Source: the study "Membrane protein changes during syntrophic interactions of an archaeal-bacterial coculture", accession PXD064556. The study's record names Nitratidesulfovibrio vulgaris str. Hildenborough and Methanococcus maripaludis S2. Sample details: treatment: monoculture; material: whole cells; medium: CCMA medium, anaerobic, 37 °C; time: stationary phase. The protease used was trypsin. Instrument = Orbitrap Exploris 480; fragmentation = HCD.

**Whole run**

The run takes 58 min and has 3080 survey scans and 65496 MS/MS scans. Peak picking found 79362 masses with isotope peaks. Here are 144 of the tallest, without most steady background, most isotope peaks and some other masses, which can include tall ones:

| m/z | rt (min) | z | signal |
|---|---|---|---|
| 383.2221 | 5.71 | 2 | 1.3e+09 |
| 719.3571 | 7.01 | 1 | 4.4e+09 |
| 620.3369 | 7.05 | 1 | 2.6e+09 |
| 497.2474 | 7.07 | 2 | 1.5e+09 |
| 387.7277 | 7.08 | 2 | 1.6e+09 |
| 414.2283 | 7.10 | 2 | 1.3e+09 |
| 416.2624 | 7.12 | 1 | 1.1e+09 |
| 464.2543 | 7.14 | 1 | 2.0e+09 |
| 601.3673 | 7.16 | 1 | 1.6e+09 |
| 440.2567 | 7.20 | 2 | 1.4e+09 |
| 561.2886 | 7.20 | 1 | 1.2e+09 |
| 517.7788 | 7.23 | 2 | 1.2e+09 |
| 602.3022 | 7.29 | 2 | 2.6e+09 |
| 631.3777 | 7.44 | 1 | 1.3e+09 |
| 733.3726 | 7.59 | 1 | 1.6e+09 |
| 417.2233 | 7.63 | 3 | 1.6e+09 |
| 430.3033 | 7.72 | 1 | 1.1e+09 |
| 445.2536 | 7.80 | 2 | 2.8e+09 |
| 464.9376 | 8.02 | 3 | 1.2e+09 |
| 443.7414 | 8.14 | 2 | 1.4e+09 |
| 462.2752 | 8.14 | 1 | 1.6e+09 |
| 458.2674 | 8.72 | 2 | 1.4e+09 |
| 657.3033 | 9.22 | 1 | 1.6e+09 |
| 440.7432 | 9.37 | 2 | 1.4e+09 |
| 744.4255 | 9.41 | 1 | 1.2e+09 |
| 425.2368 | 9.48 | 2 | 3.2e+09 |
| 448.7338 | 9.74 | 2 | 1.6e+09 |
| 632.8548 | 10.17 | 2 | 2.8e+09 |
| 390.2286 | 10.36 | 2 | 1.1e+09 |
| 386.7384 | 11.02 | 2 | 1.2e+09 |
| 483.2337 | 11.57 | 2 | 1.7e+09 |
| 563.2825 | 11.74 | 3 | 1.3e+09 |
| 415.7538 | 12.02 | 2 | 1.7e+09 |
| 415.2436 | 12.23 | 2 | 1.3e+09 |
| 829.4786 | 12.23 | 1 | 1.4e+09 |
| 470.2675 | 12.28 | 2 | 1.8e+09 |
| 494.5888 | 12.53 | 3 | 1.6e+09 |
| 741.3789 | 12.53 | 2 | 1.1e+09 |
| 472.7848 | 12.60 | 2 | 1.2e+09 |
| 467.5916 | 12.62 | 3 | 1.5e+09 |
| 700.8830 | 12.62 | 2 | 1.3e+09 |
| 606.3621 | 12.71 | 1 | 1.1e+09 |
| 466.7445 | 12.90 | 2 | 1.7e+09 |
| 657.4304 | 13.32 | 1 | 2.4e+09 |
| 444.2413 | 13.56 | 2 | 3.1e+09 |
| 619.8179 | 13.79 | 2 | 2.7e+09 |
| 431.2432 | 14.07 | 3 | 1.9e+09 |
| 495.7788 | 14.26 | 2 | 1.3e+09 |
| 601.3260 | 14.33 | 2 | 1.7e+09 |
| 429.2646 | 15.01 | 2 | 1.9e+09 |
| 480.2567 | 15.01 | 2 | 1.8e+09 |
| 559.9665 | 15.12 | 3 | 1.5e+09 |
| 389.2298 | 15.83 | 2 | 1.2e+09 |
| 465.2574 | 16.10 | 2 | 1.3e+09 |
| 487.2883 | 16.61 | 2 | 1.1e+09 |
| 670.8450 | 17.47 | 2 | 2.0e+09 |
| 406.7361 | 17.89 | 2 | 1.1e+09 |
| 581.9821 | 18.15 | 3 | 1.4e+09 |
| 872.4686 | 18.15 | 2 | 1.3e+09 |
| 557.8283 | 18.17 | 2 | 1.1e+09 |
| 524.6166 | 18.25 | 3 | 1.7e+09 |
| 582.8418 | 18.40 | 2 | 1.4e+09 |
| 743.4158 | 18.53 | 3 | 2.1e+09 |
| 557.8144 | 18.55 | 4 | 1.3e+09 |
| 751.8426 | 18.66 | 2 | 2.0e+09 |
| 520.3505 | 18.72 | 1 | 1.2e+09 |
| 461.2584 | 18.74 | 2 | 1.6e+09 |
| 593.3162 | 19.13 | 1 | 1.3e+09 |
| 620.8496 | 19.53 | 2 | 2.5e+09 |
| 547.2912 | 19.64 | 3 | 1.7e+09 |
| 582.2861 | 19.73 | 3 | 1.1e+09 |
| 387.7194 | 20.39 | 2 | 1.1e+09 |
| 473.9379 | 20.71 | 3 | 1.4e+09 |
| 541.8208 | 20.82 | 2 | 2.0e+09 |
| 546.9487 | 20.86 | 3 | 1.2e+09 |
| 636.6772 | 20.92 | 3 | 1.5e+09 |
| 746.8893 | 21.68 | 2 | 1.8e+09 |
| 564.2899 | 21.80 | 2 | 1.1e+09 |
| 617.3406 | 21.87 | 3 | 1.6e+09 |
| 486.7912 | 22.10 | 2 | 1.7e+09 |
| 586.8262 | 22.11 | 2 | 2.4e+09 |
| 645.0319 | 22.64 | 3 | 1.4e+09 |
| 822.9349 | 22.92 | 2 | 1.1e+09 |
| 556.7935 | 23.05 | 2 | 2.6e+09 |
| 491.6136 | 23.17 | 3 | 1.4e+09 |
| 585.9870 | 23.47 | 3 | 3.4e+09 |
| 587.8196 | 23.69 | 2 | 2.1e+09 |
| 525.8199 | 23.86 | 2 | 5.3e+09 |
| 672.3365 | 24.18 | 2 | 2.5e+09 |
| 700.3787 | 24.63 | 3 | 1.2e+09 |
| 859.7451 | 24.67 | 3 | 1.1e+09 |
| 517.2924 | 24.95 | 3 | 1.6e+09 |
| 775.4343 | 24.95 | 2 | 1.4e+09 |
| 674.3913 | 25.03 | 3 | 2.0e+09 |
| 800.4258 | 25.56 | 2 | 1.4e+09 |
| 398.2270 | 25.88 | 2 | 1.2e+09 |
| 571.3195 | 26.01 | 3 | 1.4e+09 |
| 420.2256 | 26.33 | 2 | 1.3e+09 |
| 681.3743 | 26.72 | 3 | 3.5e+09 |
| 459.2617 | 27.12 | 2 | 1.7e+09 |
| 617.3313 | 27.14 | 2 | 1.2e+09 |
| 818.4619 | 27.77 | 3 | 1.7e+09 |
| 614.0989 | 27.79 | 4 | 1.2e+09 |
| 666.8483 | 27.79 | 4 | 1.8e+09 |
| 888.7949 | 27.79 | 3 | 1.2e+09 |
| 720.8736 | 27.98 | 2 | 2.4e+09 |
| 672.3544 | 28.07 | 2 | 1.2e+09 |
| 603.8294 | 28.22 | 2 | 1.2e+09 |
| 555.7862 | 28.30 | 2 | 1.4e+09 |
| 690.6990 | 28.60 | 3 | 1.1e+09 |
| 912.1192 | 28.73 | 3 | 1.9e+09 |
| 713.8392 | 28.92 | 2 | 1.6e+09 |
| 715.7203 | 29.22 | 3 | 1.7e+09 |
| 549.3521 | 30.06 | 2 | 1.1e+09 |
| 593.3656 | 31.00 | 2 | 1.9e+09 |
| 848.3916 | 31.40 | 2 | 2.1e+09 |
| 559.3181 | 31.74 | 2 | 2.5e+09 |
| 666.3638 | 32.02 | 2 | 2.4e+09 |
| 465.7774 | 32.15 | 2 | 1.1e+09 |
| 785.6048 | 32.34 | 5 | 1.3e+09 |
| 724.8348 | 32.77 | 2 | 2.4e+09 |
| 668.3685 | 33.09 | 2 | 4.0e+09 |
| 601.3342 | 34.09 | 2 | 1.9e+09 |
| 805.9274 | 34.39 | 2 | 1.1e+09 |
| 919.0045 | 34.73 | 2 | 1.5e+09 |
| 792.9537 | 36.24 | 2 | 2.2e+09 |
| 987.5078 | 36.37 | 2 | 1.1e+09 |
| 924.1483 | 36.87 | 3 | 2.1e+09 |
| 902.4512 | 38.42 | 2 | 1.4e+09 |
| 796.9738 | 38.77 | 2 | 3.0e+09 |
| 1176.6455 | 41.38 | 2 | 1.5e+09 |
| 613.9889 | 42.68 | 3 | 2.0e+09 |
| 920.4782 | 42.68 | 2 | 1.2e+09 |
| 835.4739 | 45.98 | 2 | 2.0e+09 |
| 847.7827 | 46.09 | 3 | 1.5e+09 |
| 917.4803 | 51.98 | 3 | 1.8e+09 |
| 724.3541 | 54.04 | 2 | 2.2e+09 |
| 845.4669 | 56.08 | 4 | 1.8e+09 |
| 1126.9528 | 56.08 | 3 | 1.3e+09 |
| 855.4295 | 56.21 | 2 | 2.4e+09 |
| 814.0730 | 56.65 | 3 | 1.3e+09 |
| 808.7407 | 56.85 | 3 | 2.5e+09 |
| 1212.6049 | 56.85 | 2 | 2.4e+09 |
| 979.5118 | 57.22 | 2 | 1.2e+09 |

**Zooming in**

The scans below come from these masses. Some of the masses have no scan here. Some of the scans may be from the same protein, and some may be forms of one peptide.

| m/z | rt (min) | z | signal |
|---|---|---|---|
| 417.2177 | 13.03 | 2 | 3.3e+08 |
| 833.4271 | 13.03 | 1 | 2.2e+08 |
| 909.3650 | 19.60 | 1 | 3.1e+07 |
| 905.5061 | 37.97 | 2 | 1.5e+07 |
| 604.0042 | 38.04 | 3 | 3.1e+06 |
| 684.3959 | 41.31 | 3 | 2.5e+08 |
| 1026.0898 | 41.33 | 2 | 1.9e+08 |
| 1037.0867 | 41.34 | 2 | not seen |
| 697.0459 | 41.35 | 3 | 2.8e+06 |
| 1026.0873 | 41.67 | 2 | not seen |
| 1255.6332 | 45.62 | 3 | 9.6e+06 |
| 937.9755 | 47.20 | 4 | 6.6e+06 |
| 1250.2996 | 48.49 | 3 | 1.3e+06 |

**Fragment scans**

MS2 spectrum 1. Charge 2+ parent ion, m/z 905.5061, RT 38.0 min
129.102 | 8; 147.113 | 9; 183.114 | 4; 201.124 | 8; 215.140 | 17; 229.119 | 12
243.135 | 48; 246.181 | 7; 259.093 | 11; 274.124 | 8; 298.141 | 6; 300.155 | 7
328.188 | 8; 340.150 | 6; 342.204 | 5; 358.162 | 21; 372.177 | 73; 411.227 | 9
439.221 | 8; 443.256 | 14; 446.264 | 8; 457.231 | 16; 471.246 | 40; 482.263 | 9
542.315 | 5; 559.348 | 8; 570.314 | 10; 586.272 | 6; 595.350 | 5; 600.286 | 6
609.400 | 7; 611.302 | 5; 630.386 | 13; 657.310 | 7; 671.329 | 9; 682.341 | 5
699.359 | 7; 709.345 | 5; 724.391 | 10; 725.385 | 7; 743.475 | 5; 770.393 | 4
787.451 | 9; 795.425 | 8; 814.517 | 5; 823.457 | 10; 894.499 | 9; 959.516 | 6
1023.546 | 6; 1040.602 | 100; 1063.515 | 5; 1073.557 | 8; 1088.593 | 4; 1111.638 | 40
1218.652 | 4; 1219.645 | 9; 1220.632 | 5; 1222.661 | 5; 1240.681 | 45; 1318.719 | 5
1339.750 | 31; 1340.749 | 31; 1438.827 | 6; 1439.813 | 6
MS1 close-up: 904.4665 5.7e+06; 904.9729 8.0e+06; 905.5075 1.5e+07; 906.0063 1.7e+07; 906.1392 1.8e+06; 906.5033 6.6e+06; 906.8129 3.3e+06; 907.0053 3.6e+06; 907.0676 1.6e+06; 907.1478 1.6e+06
Peptide call: IEEVVEAPEAIALEVAK (prob. 90%)
Fragment matches: 129.10 is y1-H2O; 147.11 is y1; 201.12 is y2-NH3; 215.14 is a2; 229.12 is EV internal; 243.14 is b2; 259.09 is EE internal; 298.14 is EAP internal; 300.16 is VEA internal; 328.19 is EVV internal; 340.15 is EEV-H2O internal; 342.20 is LEV internal; 358.16 is EEV internal; 372.18 is b3; 411.23 is PEAI internal; 446.26 is y4; 457.23 is EEVV internal; 471.25 is b4; 482.26 is PEAIA internal; 542.32 is y5-NH3; 559.35 is y5; 570.31 is b5; 595.35 is PEAIAL internal; 630.39 is y6; 699.36 is b6; 743.48 is y7; 770.39 is b7; 1040.60 is y10; 1111.64 is y11; 1222.66 is y12-H2O; 1240.68 is y12; 1339.75 is y13; 1340.75 is y13 13C; 1438.83 is y14

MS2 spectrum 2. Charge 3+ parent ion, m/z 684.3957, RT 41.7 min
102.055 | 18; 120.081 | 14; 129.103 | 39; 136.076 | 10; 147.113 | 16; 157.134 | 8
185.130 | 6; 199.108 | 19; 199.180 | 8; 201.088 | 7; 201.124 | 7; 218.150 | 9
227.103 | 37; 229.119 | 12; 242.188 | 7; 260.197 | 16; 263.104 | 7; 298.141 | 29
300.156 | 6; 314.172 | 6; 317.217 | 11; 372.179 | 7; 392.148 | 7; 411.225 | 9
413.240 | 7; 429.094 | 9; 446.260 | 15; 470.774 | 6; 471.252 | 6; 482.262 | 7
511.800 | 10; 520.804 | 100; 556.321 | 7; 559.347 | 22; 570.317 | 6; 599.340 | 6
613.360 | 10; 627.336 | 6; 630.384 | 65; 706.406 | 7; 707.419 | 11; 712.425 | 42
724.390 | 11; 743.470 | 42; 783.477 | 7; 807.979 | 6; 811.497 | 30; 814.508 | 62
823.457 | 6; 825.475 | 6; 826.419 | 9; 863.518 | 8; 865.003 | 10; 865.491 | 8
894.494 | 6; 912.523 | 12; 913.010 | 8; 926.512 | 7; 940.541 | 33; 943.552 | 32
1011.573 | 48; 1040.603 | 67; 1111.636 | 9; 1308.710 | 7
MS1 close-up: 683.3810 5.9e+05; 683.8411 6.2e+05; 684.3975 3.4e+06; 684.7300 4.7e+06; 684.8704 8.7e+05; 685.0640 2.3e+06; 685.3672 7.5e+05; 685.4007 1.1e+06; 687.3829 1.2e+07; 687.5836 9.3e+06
Against scan 1, this peptide measures about 241.17 Da heavier. The peaks in common include scan 1's y1, y4, y5, y6, y7, y10 and y11. Moved by the same mass: that scan's b3 to 613.36 (b5 here), b4 to 712.43 (b6 here), b5 to 811.50 (b7 here), b6 to 940.54 (b8 here), b7 to 1011.57 (b9 here).
Peptide call: LKIEEVVEAPEAIALEVAK (prob. 99%)
Fragment matches: 102.06 is immonium E; 129.10 is y1-H2O; 147.11 is y1; 157.13 is AI-CO internal; 185.13 is AI internal; 199.11 is PE-CO internal; 201.09 is EA internal; 201.12 is y2-NH3; 218.15 is y2; 227.10 is PE internal; 229.12 is EV internal; 242.19 is b2; 298.14 is EAP internal; 300.16 is VEA internal; 314.17 is EAI internal; 317.22 is y3; 372.18 is IEE internal; 411.23 is PEAI internal; 413.24 is ALEV internal; 446.26 is y4; 470.77 is b8(2+); 482.26 is PEAIA internal; 511.80 is y10-H2O(2+); 520.80 is y10(2+); 556.32 is y11(2+); 559.35 is y5; 613.36 is b5; 630.38 is y6; 712.43 is b6; 743.47 is y7; 811.50 is b7; 814.51 is y8; 940.54 is b8; 943.55 is y9; 1011.57 is b9; 1040.60 is y10; 1111.64 is y11; 1308.71 is b12

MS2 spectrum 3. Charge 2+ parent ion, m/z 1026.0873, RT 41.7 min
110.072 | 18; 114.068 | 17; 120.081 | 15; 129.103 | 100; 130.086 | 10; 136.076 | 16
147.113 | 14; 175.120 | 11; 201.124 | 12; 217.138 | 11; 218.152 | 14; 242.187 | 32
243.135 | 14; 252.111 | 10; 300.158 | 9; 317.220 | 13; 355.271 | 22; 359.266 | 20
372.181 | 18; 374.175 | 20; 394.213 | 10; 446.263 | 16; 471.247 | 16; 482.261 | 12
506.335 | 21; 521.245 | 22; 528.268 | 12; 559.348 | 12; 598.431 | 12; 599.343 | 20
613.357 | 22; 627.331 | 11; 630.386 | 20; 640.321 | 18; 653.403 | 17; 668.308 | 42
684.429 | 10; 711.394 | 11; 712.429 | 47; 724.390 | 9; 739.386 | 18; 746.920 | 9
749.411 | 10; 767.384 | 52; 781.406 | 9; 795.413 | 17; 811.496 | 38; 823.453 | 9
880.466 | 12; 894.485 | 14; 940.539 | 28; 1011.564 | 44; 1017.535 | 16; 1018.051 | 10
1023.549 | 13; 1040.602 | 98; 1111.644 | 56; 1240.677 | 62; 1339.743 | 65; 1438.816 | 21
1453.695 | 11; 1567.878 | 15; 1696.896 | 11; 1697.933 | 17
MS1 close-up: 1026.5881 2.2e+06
Same neutral mass as scan 2, in a different charge state and at about the same time. The peaks in common include that scan's y1, y2, y3, y4, y5, y6, y10 and y11.
Peptide call: LKIEEVVEAPEAIALEVAK (prob. 99%)
Fragment matches: 129.10 is y1-H2O; 130.09 is y1-NH3; 147.11 is y1; 201.12 is y2-NH3; 218.15 is y2; 242.19 is b2; 243.14 is IE internal; 300.16 is VEA internal; 317.22 is y3; 355.27 is b3; 372.18 is IEE internal; 446.26 is y4; 471.25 is IEEV internal; 482.26 is PEAIA internal; 559.35 is y5; 613.36 is b5; 630.39 is y6; 684.43 is a6; 711.39 is b13(2+); 712.43 is b6; 746.92 is b14(2+); 811.50 is b7; 940.54 is b8; 1011.56 is b9; 1040.60 is y10; 1111.64 is y11; 1240.68 is y12; 1339.74 is y13; 1438.82 is y14; 1567.88 is y15; 1696.90 is y16

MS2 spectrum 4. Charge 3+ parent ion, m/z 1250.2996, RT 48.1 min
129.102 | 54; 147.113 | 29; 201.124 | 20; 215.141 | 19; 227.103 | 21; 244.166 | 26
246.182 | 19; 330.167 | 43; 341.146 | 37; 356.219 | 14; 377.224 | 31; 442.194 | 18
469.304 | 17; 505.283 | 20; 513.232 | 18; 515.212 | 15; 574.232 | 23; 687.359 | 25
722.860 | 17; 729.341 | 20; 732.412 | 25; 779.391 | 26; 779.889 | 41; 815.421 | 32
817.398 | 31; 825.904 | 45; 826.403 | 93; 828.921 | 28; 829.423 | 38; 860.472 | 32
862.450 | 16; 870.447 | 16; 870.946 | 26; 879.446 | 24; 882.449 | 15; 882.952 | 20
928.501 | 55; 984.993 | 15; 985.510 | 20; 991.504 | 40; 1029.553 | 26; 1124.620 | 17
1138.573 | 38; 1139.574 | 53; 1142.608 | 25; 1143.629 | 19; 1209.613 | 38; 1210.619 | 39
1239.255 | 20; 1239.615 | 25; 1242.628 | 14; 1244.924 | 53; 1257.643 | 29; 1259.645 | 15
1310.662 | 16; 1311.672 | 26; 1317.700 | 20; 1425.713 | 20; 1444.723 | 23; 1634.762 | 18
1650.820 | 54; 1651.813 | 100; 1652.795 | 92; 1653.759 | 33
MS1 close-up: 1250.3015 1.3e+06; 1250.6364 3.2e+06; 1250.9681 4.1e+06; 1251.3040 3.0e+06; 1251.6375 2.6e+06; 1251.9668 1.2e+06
Peptide call: ISEEDLKITIDGENVTLDLPENTAFMQNLQMVK (prob. 99%)
Fragment matches: 129.10 is y1-H2O; 147.11 is y1; 201.12 is b2; 215.14 is IT internal; 227.10 is PE internal; 246.18 is y2; 330.17 is b3; 341.15 is PEN internal; 377.22 is y3; 442.19 is PENT internal; 505.28 is y4; 513.23 is PENTA internal; 574.23 is b5; 732.41 is y6; 779.39 is b14(2+); 779.89 is b14(2+) 13C; 815.42 is b7; 817.40 is y14-NH3(2+); 825.90 is y14(2+); 828.92 is b15(2+); 829.42 is b15(2+) 13C; 860.47 is y7; 870.45 is b16-H2O(2+); 870.95 is b16-NH3(2+); 879.45 is b16(2+); 882.45 is y15(2+); 882.95 is y15(2+) 13C; 928.50 is b8; 984.99 is b18-NH3(2+); 991.50 is y8; 1029.55 is b9; 1124.62 is b10-H2O; 1138.57 is y9; 1139.57 is y9 13C; 1209.61 is y10; 1210.62 is y10 13C; 1257.64 is b11; 1310.66 is y11; 1311.67 is y11 13C; 1425.71 is b13-H2O; 1650.82 is y14; 1651.81 is y14 13C

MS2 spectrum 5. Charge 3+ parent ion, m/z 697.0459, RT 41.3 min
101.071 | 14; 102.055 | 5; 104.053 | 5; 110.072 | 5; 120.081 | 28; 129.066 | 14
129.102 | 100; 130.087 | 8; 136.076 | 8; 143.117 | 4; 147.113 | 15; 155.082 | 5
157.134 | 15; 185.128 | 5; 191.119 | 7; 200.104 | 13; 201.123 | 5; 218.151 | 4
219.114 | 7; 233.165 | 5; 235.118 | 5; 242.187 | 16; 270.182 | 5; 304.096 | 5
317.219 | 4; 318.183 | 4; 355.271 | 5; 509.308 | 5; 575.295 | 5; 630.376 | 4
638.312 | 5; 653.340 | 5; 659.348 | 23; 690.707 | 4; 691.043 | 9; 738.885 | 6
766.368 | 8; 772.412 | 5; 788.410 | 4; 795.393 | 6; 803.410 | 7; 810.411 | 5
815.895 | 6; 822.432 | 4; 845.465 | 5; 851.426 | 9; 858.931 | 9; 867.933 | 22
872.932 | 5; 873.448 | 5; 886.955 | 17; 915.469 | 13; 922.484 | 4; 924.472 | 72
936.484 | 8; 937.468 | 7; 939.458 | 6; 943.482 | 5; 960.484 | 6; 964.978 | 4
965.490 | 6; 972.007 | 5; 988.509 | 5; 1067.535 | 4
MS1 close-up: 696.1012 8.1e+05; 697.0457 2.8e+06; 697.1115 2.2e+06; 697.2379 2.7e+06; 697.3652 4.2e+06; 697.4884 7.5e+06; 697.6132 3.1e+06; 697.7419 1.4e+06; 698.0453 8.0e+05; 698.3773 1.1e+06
Against scan 2, this peptide measures about 37.95 Da heavier. Recurring here: scan 2's b2, y1, y2 and y3.
Peptide call: LKIEEVVEAPEAIALEVAK with a calcium ion in place of two protons (+37.947 Da) (unlocalised) (prob. 90%)
Fragment matches: 102.06 is immonium E; 129.10 is y1-H2O; 130.09 is y1-NH3; 147.11 is y1; 201.12 is y2-NH3; 218.15 is y2; 242.19 is b2; 317.22 is y3; 355.27 is b3; 638.31 is b11(2+); 659.35 is y18(3+); 691.04 is parent-H2O(3+); 738.89 is y14(2+); 803.41 is y15(2+); 822.43 is b15(2+); 858.93 is y16-H2O(2+); 867.93 is y16(2+); 886.96 is b16(2+); 915.47 is y17-H2O(2+); 924.47 is y17(2+); 936.48 is b17(2+); 972.01 is b18(2+); 988.51 is y18(2+)

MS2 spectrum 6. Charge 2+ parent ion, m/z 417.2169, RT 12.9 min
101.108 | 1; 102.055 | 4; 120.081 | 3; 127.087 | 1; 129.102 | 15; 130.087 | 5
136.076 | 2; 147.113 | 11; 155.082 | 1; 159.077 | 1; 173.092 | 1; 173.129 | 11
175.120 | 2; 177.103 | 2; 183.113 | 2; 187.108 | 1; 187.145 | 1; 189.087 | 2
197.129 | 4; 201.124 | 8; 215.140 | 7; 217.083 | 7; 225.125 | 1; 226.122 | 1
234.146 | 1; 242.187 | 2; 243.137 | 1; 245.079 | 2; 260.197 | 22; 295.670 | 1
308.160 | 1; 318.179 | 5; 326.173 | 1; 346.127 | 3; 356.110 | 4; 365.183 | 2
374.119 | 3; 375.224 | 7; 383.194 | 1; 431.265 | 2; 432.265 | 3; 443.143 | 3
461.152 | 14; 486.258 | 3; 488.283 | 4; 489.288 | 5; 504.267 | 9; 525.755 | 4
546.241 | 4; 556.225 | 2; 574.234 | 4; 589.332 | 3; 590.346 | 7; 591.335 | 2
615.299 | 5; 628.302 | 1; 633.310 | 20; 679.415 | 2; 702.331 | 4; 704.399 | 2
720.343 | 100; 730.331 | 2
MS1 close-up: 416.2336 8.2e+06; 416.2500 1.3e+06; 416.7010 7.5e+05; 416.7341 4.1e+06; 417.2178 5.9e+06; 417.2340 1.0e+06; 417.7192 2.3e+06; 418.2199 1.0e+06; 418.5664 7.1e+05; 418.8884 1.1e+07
Against scan 4, this peptide measures about 2915.46 Da lighter. Recurring here: scan 4's b2, b5 and y1.
Peptide call: ISEEDLK (prob. 99%)
Fragment matches: 101.11 is immonium K; 102.06 is immonium E; 129.10 is y1-H2O; 130.09 is y1-NH3; 147.11 is y1; 173.13 is a2; 183.11 is b2-H2O; 189.09 is SE-CO internal; 201.12 is b2; 217.08 is SE internal; 242.19 is y2-H2O; 245.08 is ED internal; 260.20 is y2; 346.13 is SEE internal; 356.11 is EED-H2O internal; 374.12 is EED internal; 375.22 is y3; 461.15 is SEED internal; 486.26 is y4-H2O; 504.27 is y4; 546.24 is a5; 556.23 is b5-H2O; 574.23 is b5; 615.30 is y5-H2O; 633.31 is y5; 702.33 is y6-H2O; 720.34 is y6
Probably co-isolated: ELTGLGNK, 2+, precursor 416.23. Ions: 243.14 is b2; 318.18 is y3; 431.27 is y4; 488.28 is y5; 589.33 is y6

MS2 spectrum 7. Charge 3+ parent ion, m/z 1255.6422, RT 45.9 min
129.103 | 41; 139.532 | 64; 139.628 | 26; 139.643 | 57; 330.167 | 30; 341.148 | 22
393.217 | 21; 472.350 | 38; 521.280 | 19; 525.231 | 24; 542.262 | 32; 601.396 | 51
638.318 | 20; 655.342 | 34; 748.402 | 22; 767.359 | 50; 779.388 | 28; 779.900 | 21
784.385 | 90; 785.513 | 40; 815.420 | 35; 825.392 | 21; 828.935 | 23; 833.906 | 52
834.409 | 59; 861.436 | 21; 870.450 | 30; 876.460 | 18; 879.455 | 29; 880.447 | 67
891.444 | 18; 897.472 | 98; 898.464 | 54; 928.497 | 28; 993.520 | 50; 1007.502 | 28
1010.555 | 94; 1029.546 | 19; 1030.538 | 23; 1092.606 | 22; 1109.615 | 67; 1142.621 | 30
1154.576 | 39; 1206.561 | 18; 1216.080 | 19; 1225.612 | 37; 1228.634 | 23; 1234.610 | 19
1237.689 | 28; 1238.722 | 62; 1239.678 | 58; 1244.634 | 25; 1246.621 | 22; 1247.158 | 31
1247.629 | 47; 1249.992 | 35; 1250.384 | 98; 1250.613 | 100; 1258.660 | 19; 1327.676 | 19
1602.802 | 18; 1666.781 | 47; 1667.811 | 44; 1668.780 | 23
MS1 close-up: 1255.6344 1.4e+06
Against scan 4, this peptide measures about 16.03 Da heavier. Recurring here: scan 4's b3, b7, b8, b9, b14(2+), b15(2+) and b16(2+). Shifted by that mass, divided by the ion's charge: scan 4's y9 to 1154.58, y14(2+) to 833.91.
Peptide call: ISEEDLKITIDGENVTLDLPENTAFMQNLQM[Oxidation]VK (prob. 90%)
Fragment matches: 129.10 is y1-H2O; 330.17 is b3; 341.15 is PEN internal; 393.22 is y3; 521.28 is y4; 748.40 is y6; 779.39 is b14(2+); 815.42 is b7; 825.39 is y14-NH3(2+); 828.94 is b15(2+); 833.91 is y14(2+); 834.41 is y14(2+) 13C; 870.45 is b16-H2O(2+); 876.46 is y7; 879.46 is b16(2+); 928.50 is b8; 1007.50 is y8; 1029.55 is b9; 1142.62 is b10; 1154.58 is y9; 1225.61 is y10; 1602.80 is y14-CH4SO; 1666.78 is y14

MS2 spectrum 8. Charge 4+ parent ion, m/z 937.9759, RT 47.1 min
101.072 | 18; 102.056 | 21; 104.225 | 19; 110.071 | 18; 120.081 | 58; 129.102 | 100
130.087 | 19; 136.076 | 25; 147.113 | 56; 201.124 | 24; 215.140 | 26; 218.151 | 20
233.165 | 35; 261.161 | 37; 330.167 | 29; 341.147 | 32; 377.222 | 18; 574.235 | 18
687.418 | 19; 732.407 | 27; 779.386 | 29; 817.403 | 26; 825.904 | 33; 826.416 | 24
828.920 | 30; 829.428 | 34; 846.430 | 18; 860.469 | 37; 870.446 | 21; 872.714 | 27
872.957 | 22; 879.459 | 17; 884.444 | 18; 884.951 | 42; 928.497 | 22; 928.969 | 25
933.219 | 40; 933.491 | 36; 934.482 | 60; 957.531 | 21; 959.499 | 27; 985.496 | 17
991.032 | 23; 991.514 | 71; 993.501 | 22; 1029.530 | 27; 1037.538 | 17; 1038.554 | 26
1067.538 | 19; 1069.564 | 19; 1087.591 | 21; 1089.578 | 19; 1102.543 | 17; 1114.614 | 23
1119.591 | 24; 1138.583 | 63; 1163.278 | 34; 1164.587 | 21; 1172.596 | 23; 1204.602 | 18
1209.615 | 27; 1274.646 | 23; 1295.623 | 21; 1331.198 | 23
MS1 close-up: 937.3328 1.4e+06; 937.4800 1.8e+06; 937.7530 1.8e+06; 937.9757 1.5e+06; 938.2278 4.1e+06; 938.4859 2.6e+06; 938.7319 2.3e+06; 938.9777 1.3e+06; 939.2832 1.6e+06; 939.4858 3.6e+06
The same neutral mass as scan 4, in a different charge state. The peaks in common include scan 4's y1, y3, y6, y7, y8, y9, y10 and y14(2+).
Peptide call: ISEEDLKITIDGENVTLDLPENTAFMQNLQMVK (prob. 99%)
Fragment matches: 101.07 is immonium Q; 102.06 is immonium E; 120.08 is immonium F; 129.10 is y1-H2O; 130.09 is y1-NH3; 147.11 is y1; 201.12 is b2; 330.17 is b3; 341.15 is PEN internal; 377.22 is y3; 574.24 is b5; 732.41 is y6; 779.39 is b14(2+); 825.90 is y14(2+); 828.92 is b15(2+); 829.43 is b15(2+) 13C; 860.47 is y7; 870.45 is b16-H2O(2+); 928.50 is b8; 991.51 is y8; 993.50 is b18(2+); 1089.58 is b20-H2O(2+); 1138.58 is y9; 1209.62 is y10; 1295.62 is y23-NH3(2+)

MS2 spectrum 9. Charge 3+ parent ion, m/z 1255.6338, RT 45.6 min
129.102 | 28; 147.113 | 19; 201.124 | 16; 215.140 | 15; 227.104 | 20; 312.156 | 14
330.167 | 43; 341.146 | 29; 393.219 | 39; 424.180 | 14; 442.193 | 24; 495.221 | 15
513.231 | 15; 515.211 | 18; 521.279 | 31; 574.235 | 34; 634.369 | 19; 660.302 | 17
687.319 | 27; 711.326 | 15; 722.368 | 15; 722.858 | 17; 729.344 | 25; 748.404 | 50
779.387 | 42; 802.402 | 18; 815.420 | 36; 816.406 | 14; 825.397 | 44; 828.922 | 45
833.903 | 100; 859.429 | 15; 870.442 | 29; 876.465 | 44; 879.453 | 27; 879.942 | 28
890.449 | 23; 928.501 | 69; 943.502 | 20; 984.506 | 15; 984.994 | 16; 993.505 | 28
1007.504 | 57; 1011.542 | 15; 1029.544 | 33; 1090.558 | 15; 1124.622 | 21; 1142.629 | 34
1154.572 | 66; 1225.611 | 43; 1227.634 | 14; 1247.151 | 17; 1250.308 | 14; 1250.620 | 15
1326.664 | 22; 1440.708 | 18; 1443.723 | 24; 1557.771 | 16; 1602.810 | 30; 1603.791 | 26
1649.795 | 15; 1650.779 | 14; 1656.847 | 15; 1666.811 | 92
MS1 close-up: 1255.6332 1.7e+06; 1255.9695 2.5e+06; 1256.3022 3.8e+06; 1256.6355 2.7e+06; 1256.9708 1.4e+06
Same precursor as scan 7 and at about the same time. Shared peaks include scan 7's y4, y6, y7, y8, y9, y10, y14 and y14(2+).
Peptide call: ISEEDLKITIDGENVTLDLPENTAFMQNLQM[Oxidation]VK (prob. 99%)
Fragment matches: 129.10 is y1-H2O; 147.11 is y1; 201.12 is b2; 215.14 is IT internal; 227.10 is PE internal; 312.16 is b3-H2O; 330.17 is b3; 341.15 is PEN internal; 393.22 is y3; 442.19 is PENT internal; 513.23 is PENTA internal; 521.28 is y4; 574.24 is b5; 634.37 is y5; 660.30 is PENTAF internal; 687.32 is b6; 722.37 is b13(2+); 748.40 is y6; 779.39 is b14(2+); 815.42 is b7; 825.40 is y14-NH3(2+); 828.92 is b15(2+); 833.90 is y14(2+); 859.43 is y7-NH3; 870.44 is b16-H2O(2+); 876.47 is y7; 879.45 is b16(2+); 890.45 is y15(2+); 928.50 is b8; 943.50 is y8-CH4SO; 984.51 is b18-H2O(2+); 984.99 is b18-NH3(2+); 993.51 is b18(2+); 1007.50 is y8; 1011.54 is b9-H2O; 1029.54 is b9; 1124.62 is b10-H2O; 1142.63 is b10; 1154.57 is y9; 1225.61 is y10; 1326.66 is y11; 1440.71 is y12; 1443.72 is b13; 1557.77 is b14; 1602.81 is y14-CH4SO; 1656.85 is b15; 1666.81 is y14

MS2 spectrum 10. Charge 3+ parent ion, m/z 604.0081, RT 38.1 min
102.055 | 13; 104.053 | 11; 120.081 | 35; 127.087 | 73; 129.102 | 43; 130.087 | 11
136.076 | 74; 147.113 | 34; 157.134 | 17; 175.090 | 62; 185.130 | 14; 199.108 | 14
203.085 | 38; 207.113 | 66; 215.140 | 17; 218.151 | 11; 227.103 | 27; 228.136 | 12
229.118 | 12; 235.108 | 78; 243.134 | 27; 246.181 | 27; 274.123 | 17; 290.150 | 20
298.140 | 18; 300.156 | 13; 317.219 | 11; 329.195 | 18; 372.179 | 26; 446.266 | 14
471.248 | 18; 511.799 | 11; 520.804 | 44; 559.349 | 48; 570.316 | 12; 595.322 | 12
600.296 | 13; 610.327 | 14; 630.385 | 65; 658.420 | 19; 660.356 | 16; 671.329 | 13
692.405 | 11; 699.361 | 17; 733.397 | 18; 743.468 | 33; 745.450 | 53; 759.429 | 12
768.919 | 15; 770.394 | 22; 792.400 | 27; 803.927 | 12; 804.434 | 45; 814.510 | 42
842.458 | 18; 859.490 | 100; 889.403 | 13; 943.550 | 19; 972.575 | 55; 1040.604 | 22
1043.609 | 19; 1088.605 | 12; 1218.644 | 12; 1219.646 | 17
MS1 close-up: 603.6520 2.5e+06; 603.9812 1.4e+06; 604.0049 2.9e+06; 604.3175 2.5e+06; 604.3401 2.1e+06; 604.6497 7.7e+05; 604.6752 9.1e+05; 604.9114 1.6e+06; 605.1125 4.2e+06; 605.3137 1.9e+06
The same neutral mass as scan 1, in a different charge state and at about the same time. Recurring here: that scan's b6, b7, y1, y4, y5, y6, y7 and y10.
Peptide call: IEEVVEAPEAIALEVAK (prob. 90%)
Fragment matches: 102.06 is immonium E; 129.10 is y1-H2O; 130.09 is y1-NH3; 147.11 is y1; 215.14 is a2; 218.15 is y2; 243.13 is b2; 298.14 is EAP internal; 300.16 is VEA internal; 317.22 is y3; 372.18 is b3; 446.27 is y4; 471.25 is b4; 511.80 is y10-H2O(2+); 520.80 is y10(2+); 559.35 is y5; 570.32 is b5; 630.39 is y6; 699.36 is b6; 743.47 is y7; 770.39 is b7; 814.51 is y8; 943.55 is y9; 1040.60 is y10
Probably co-isolated: AMAAFVMAEKVADIDVK, 3+, precursor 603.65. Ions: 203.09 is b2; 246.18 is y2; 274.12 is b3; 660.36 is y6; 759.43 is y7; 1218.64 is y11

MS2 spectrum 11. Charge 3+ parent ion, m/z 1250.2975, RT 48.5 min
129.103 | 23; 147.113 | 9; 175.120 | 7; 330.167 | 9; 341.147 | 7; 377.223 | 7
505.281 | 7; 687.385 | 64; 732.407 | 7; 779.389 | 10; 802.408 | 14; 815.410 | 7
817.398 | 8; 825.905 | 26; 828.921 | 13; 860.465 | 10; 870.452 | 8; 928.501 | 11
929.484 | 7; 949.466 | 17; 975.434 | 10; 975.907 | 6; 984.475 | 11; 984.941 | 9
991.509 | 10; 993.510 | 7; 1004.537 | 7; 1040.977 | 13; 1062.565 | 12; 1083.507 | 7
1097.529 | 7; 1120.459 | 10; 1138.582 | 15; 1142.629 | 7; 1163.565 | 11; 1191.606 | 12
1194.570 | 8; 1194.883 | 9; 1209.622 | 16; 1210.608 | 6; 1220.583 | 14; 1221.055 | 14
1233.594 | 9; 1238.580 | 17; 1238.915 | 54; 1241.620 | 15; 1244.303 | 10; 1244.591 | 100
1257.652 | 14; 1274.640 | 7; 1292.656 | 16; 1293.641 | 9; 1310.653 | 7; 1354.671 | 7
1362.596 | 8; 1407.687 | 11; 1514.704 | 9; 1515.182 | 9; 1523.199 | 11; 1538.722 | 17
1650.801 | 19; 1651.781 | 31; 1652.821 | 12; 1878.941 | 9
The same neutral mass as scan 8, in a different charge state. The peaks in common include scan 8's y1, y3, y6, y7, y8, y9, y10 and y14(2+).
Peptide call: ISEEDLKITIDGENVTLDLPENTAFMQNLQMVK (prob. 99%)
Fragment matches: 129.10 is y1-H2O; 147.11 is y1; 330.17 is b3; 341.15 is PEN internal; 377.22 is y3; 505.28 is y4; 732.41 is y6; 779.39 is b14(2+); 815.41 is b7; 817.40 is y14-NH3(2+); 825.91 is y14(2+); 828.92 is b15(2+); 860.47 is y7; 870.45 is b16-H2O(2+); 928.50 is b8; 991.51 is y8; 993.51 is b18(2+); 1138.58 is y9; 1142.63 is b10; 1209.62 is y10; 1244.30 is parent-H2O(3+); 1257.65 is b11; 1292.66 is y11-H2O; 1293.64 is y11-NH3; 1310.65 is y11; 1407.69 is y12-NH3; 1650.80 is y14; 1878.94 is y16

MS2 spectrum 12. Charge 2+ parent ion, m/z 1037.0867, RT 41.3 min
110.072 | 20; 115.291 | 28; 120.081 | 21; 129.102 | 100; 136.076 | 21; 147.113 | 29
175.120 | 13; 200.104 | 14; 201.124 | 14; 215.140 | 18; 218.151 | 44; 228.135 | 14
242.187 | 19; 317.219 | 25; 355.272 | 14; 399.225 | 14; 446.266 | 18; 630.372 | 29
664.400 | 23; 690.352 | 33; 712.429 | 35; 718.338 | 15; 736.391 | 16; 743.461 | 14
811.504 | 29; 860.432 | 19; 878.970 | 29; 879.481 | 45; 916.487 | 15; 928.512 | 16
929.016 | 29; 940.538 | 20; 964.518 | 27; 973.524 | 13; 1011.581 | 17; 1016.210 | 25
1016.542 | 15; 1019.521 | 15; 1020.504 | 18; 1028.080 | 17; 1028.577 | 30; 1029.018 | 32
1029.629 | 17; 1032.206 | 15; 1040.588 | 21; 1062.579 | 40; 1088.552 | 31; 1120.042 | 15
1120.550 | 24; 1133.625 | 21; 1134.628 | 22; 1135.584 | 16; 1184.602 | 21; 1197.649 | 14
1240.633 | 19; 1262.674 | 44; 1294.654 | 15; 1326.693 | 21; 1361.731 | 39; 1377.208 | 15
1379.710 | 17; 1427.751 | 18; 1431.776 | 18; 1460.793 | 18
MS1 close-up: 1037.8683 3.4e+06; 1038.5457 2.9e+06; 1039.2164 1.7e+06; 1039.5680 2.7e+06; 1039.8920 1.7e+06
Against scan 2, this peptide measures about 21.99 Da heavier. Recurring here: scan 2's b8, b9, y1, y2, y3, y4, y6 and y7. Moved by the same mass: scan 2's y10 to 1062.58, y11 to 1133.63.
Peptide call: LKIEEVVEAPEAIALEVAK + a sodium ion in place of a proton (+21.982 Da) (site open) (prob. 90%)
Fragment matches: 129.10 is y1-H2O; 147.11 is y1; 201.12 is y2-NH3; 218.15 is y2; 242.19 is b2; 317.22 is y3; 355.27 is b3; 399.23 is VVEA internal; 446.27 is y4; 630.37 is y6; 712.43 is b6; 743.46 is y7; 811.50 is b7; 878.97 is b16(2+); 916.49 is y17(2+); 928.51 is b17(2+); 929.02 is b17(2+) 13C; 940.54 is b8; 1011.58 is b9; 1028.08 is parent-H2O(2+); 1028.58 is parent-NH3(2+); 1062.58 is y10; 1133.63 is y11; 1134.63 is y11 13C; 1262.67 is y12; 1361.73 is y13; 1460.79 is y14

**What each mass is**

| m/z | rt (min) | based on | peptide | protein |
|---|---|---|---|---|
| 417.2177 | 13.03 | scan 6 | ISEEDLK | slyD |
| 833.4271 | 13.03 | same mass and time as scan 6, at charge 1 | ISEEDLK | slyD |
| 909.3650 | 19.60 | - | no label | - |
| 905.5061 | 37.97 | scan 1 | IEEVVEAPEAIALEVAK | slyD |
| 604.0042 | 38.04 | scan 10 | IEEVVEAPEAIALEVAK | slyD |
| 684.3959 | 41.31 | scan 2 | LKIEEVVEAPEAIALEVAK | slyD |
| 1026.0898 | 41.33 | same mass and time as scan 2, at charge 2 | LKIEEVVEAPEAIALEVAK | slyD |
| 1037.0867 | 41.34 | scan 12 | LKIEEVVEAPEAIALEVAK with a sodium ion in place of a proton (+21.982 Da); the site is not settled | slyD |
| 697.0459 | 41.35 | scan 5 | LKIEEVVEAPEAIALEVAK with a calcium ion in place of two protons (+37.947 Da) (unlocalised) | slyD |
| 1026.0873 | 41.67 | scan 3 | LKIEEVVEAPEAIALEVAK | slyD |
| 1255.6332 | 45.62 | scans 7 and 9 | ISEEDLKITIDGENVTLDLPENTAFMQNLQM[Oxidation]VK | slyD |
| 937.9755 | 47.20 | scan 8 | ISEEDLKITIDGENVTLDLPENTAFMQNLQMVK | slyD |
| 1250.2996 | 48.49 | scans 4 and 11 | ISEEDLKITIDGENVTLDLPENTAFMQNLQMVK | slyD |

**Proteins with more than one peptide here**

- Scans 1, 2, 3, 4, 5, 6, 7, 8, 9, 10, 11 and 12: 4 peptides of peptidylprolyl isomerase (slyD, Q6LZQ2). These scans cover residues 142-160 and 166-198 of its 228 residues.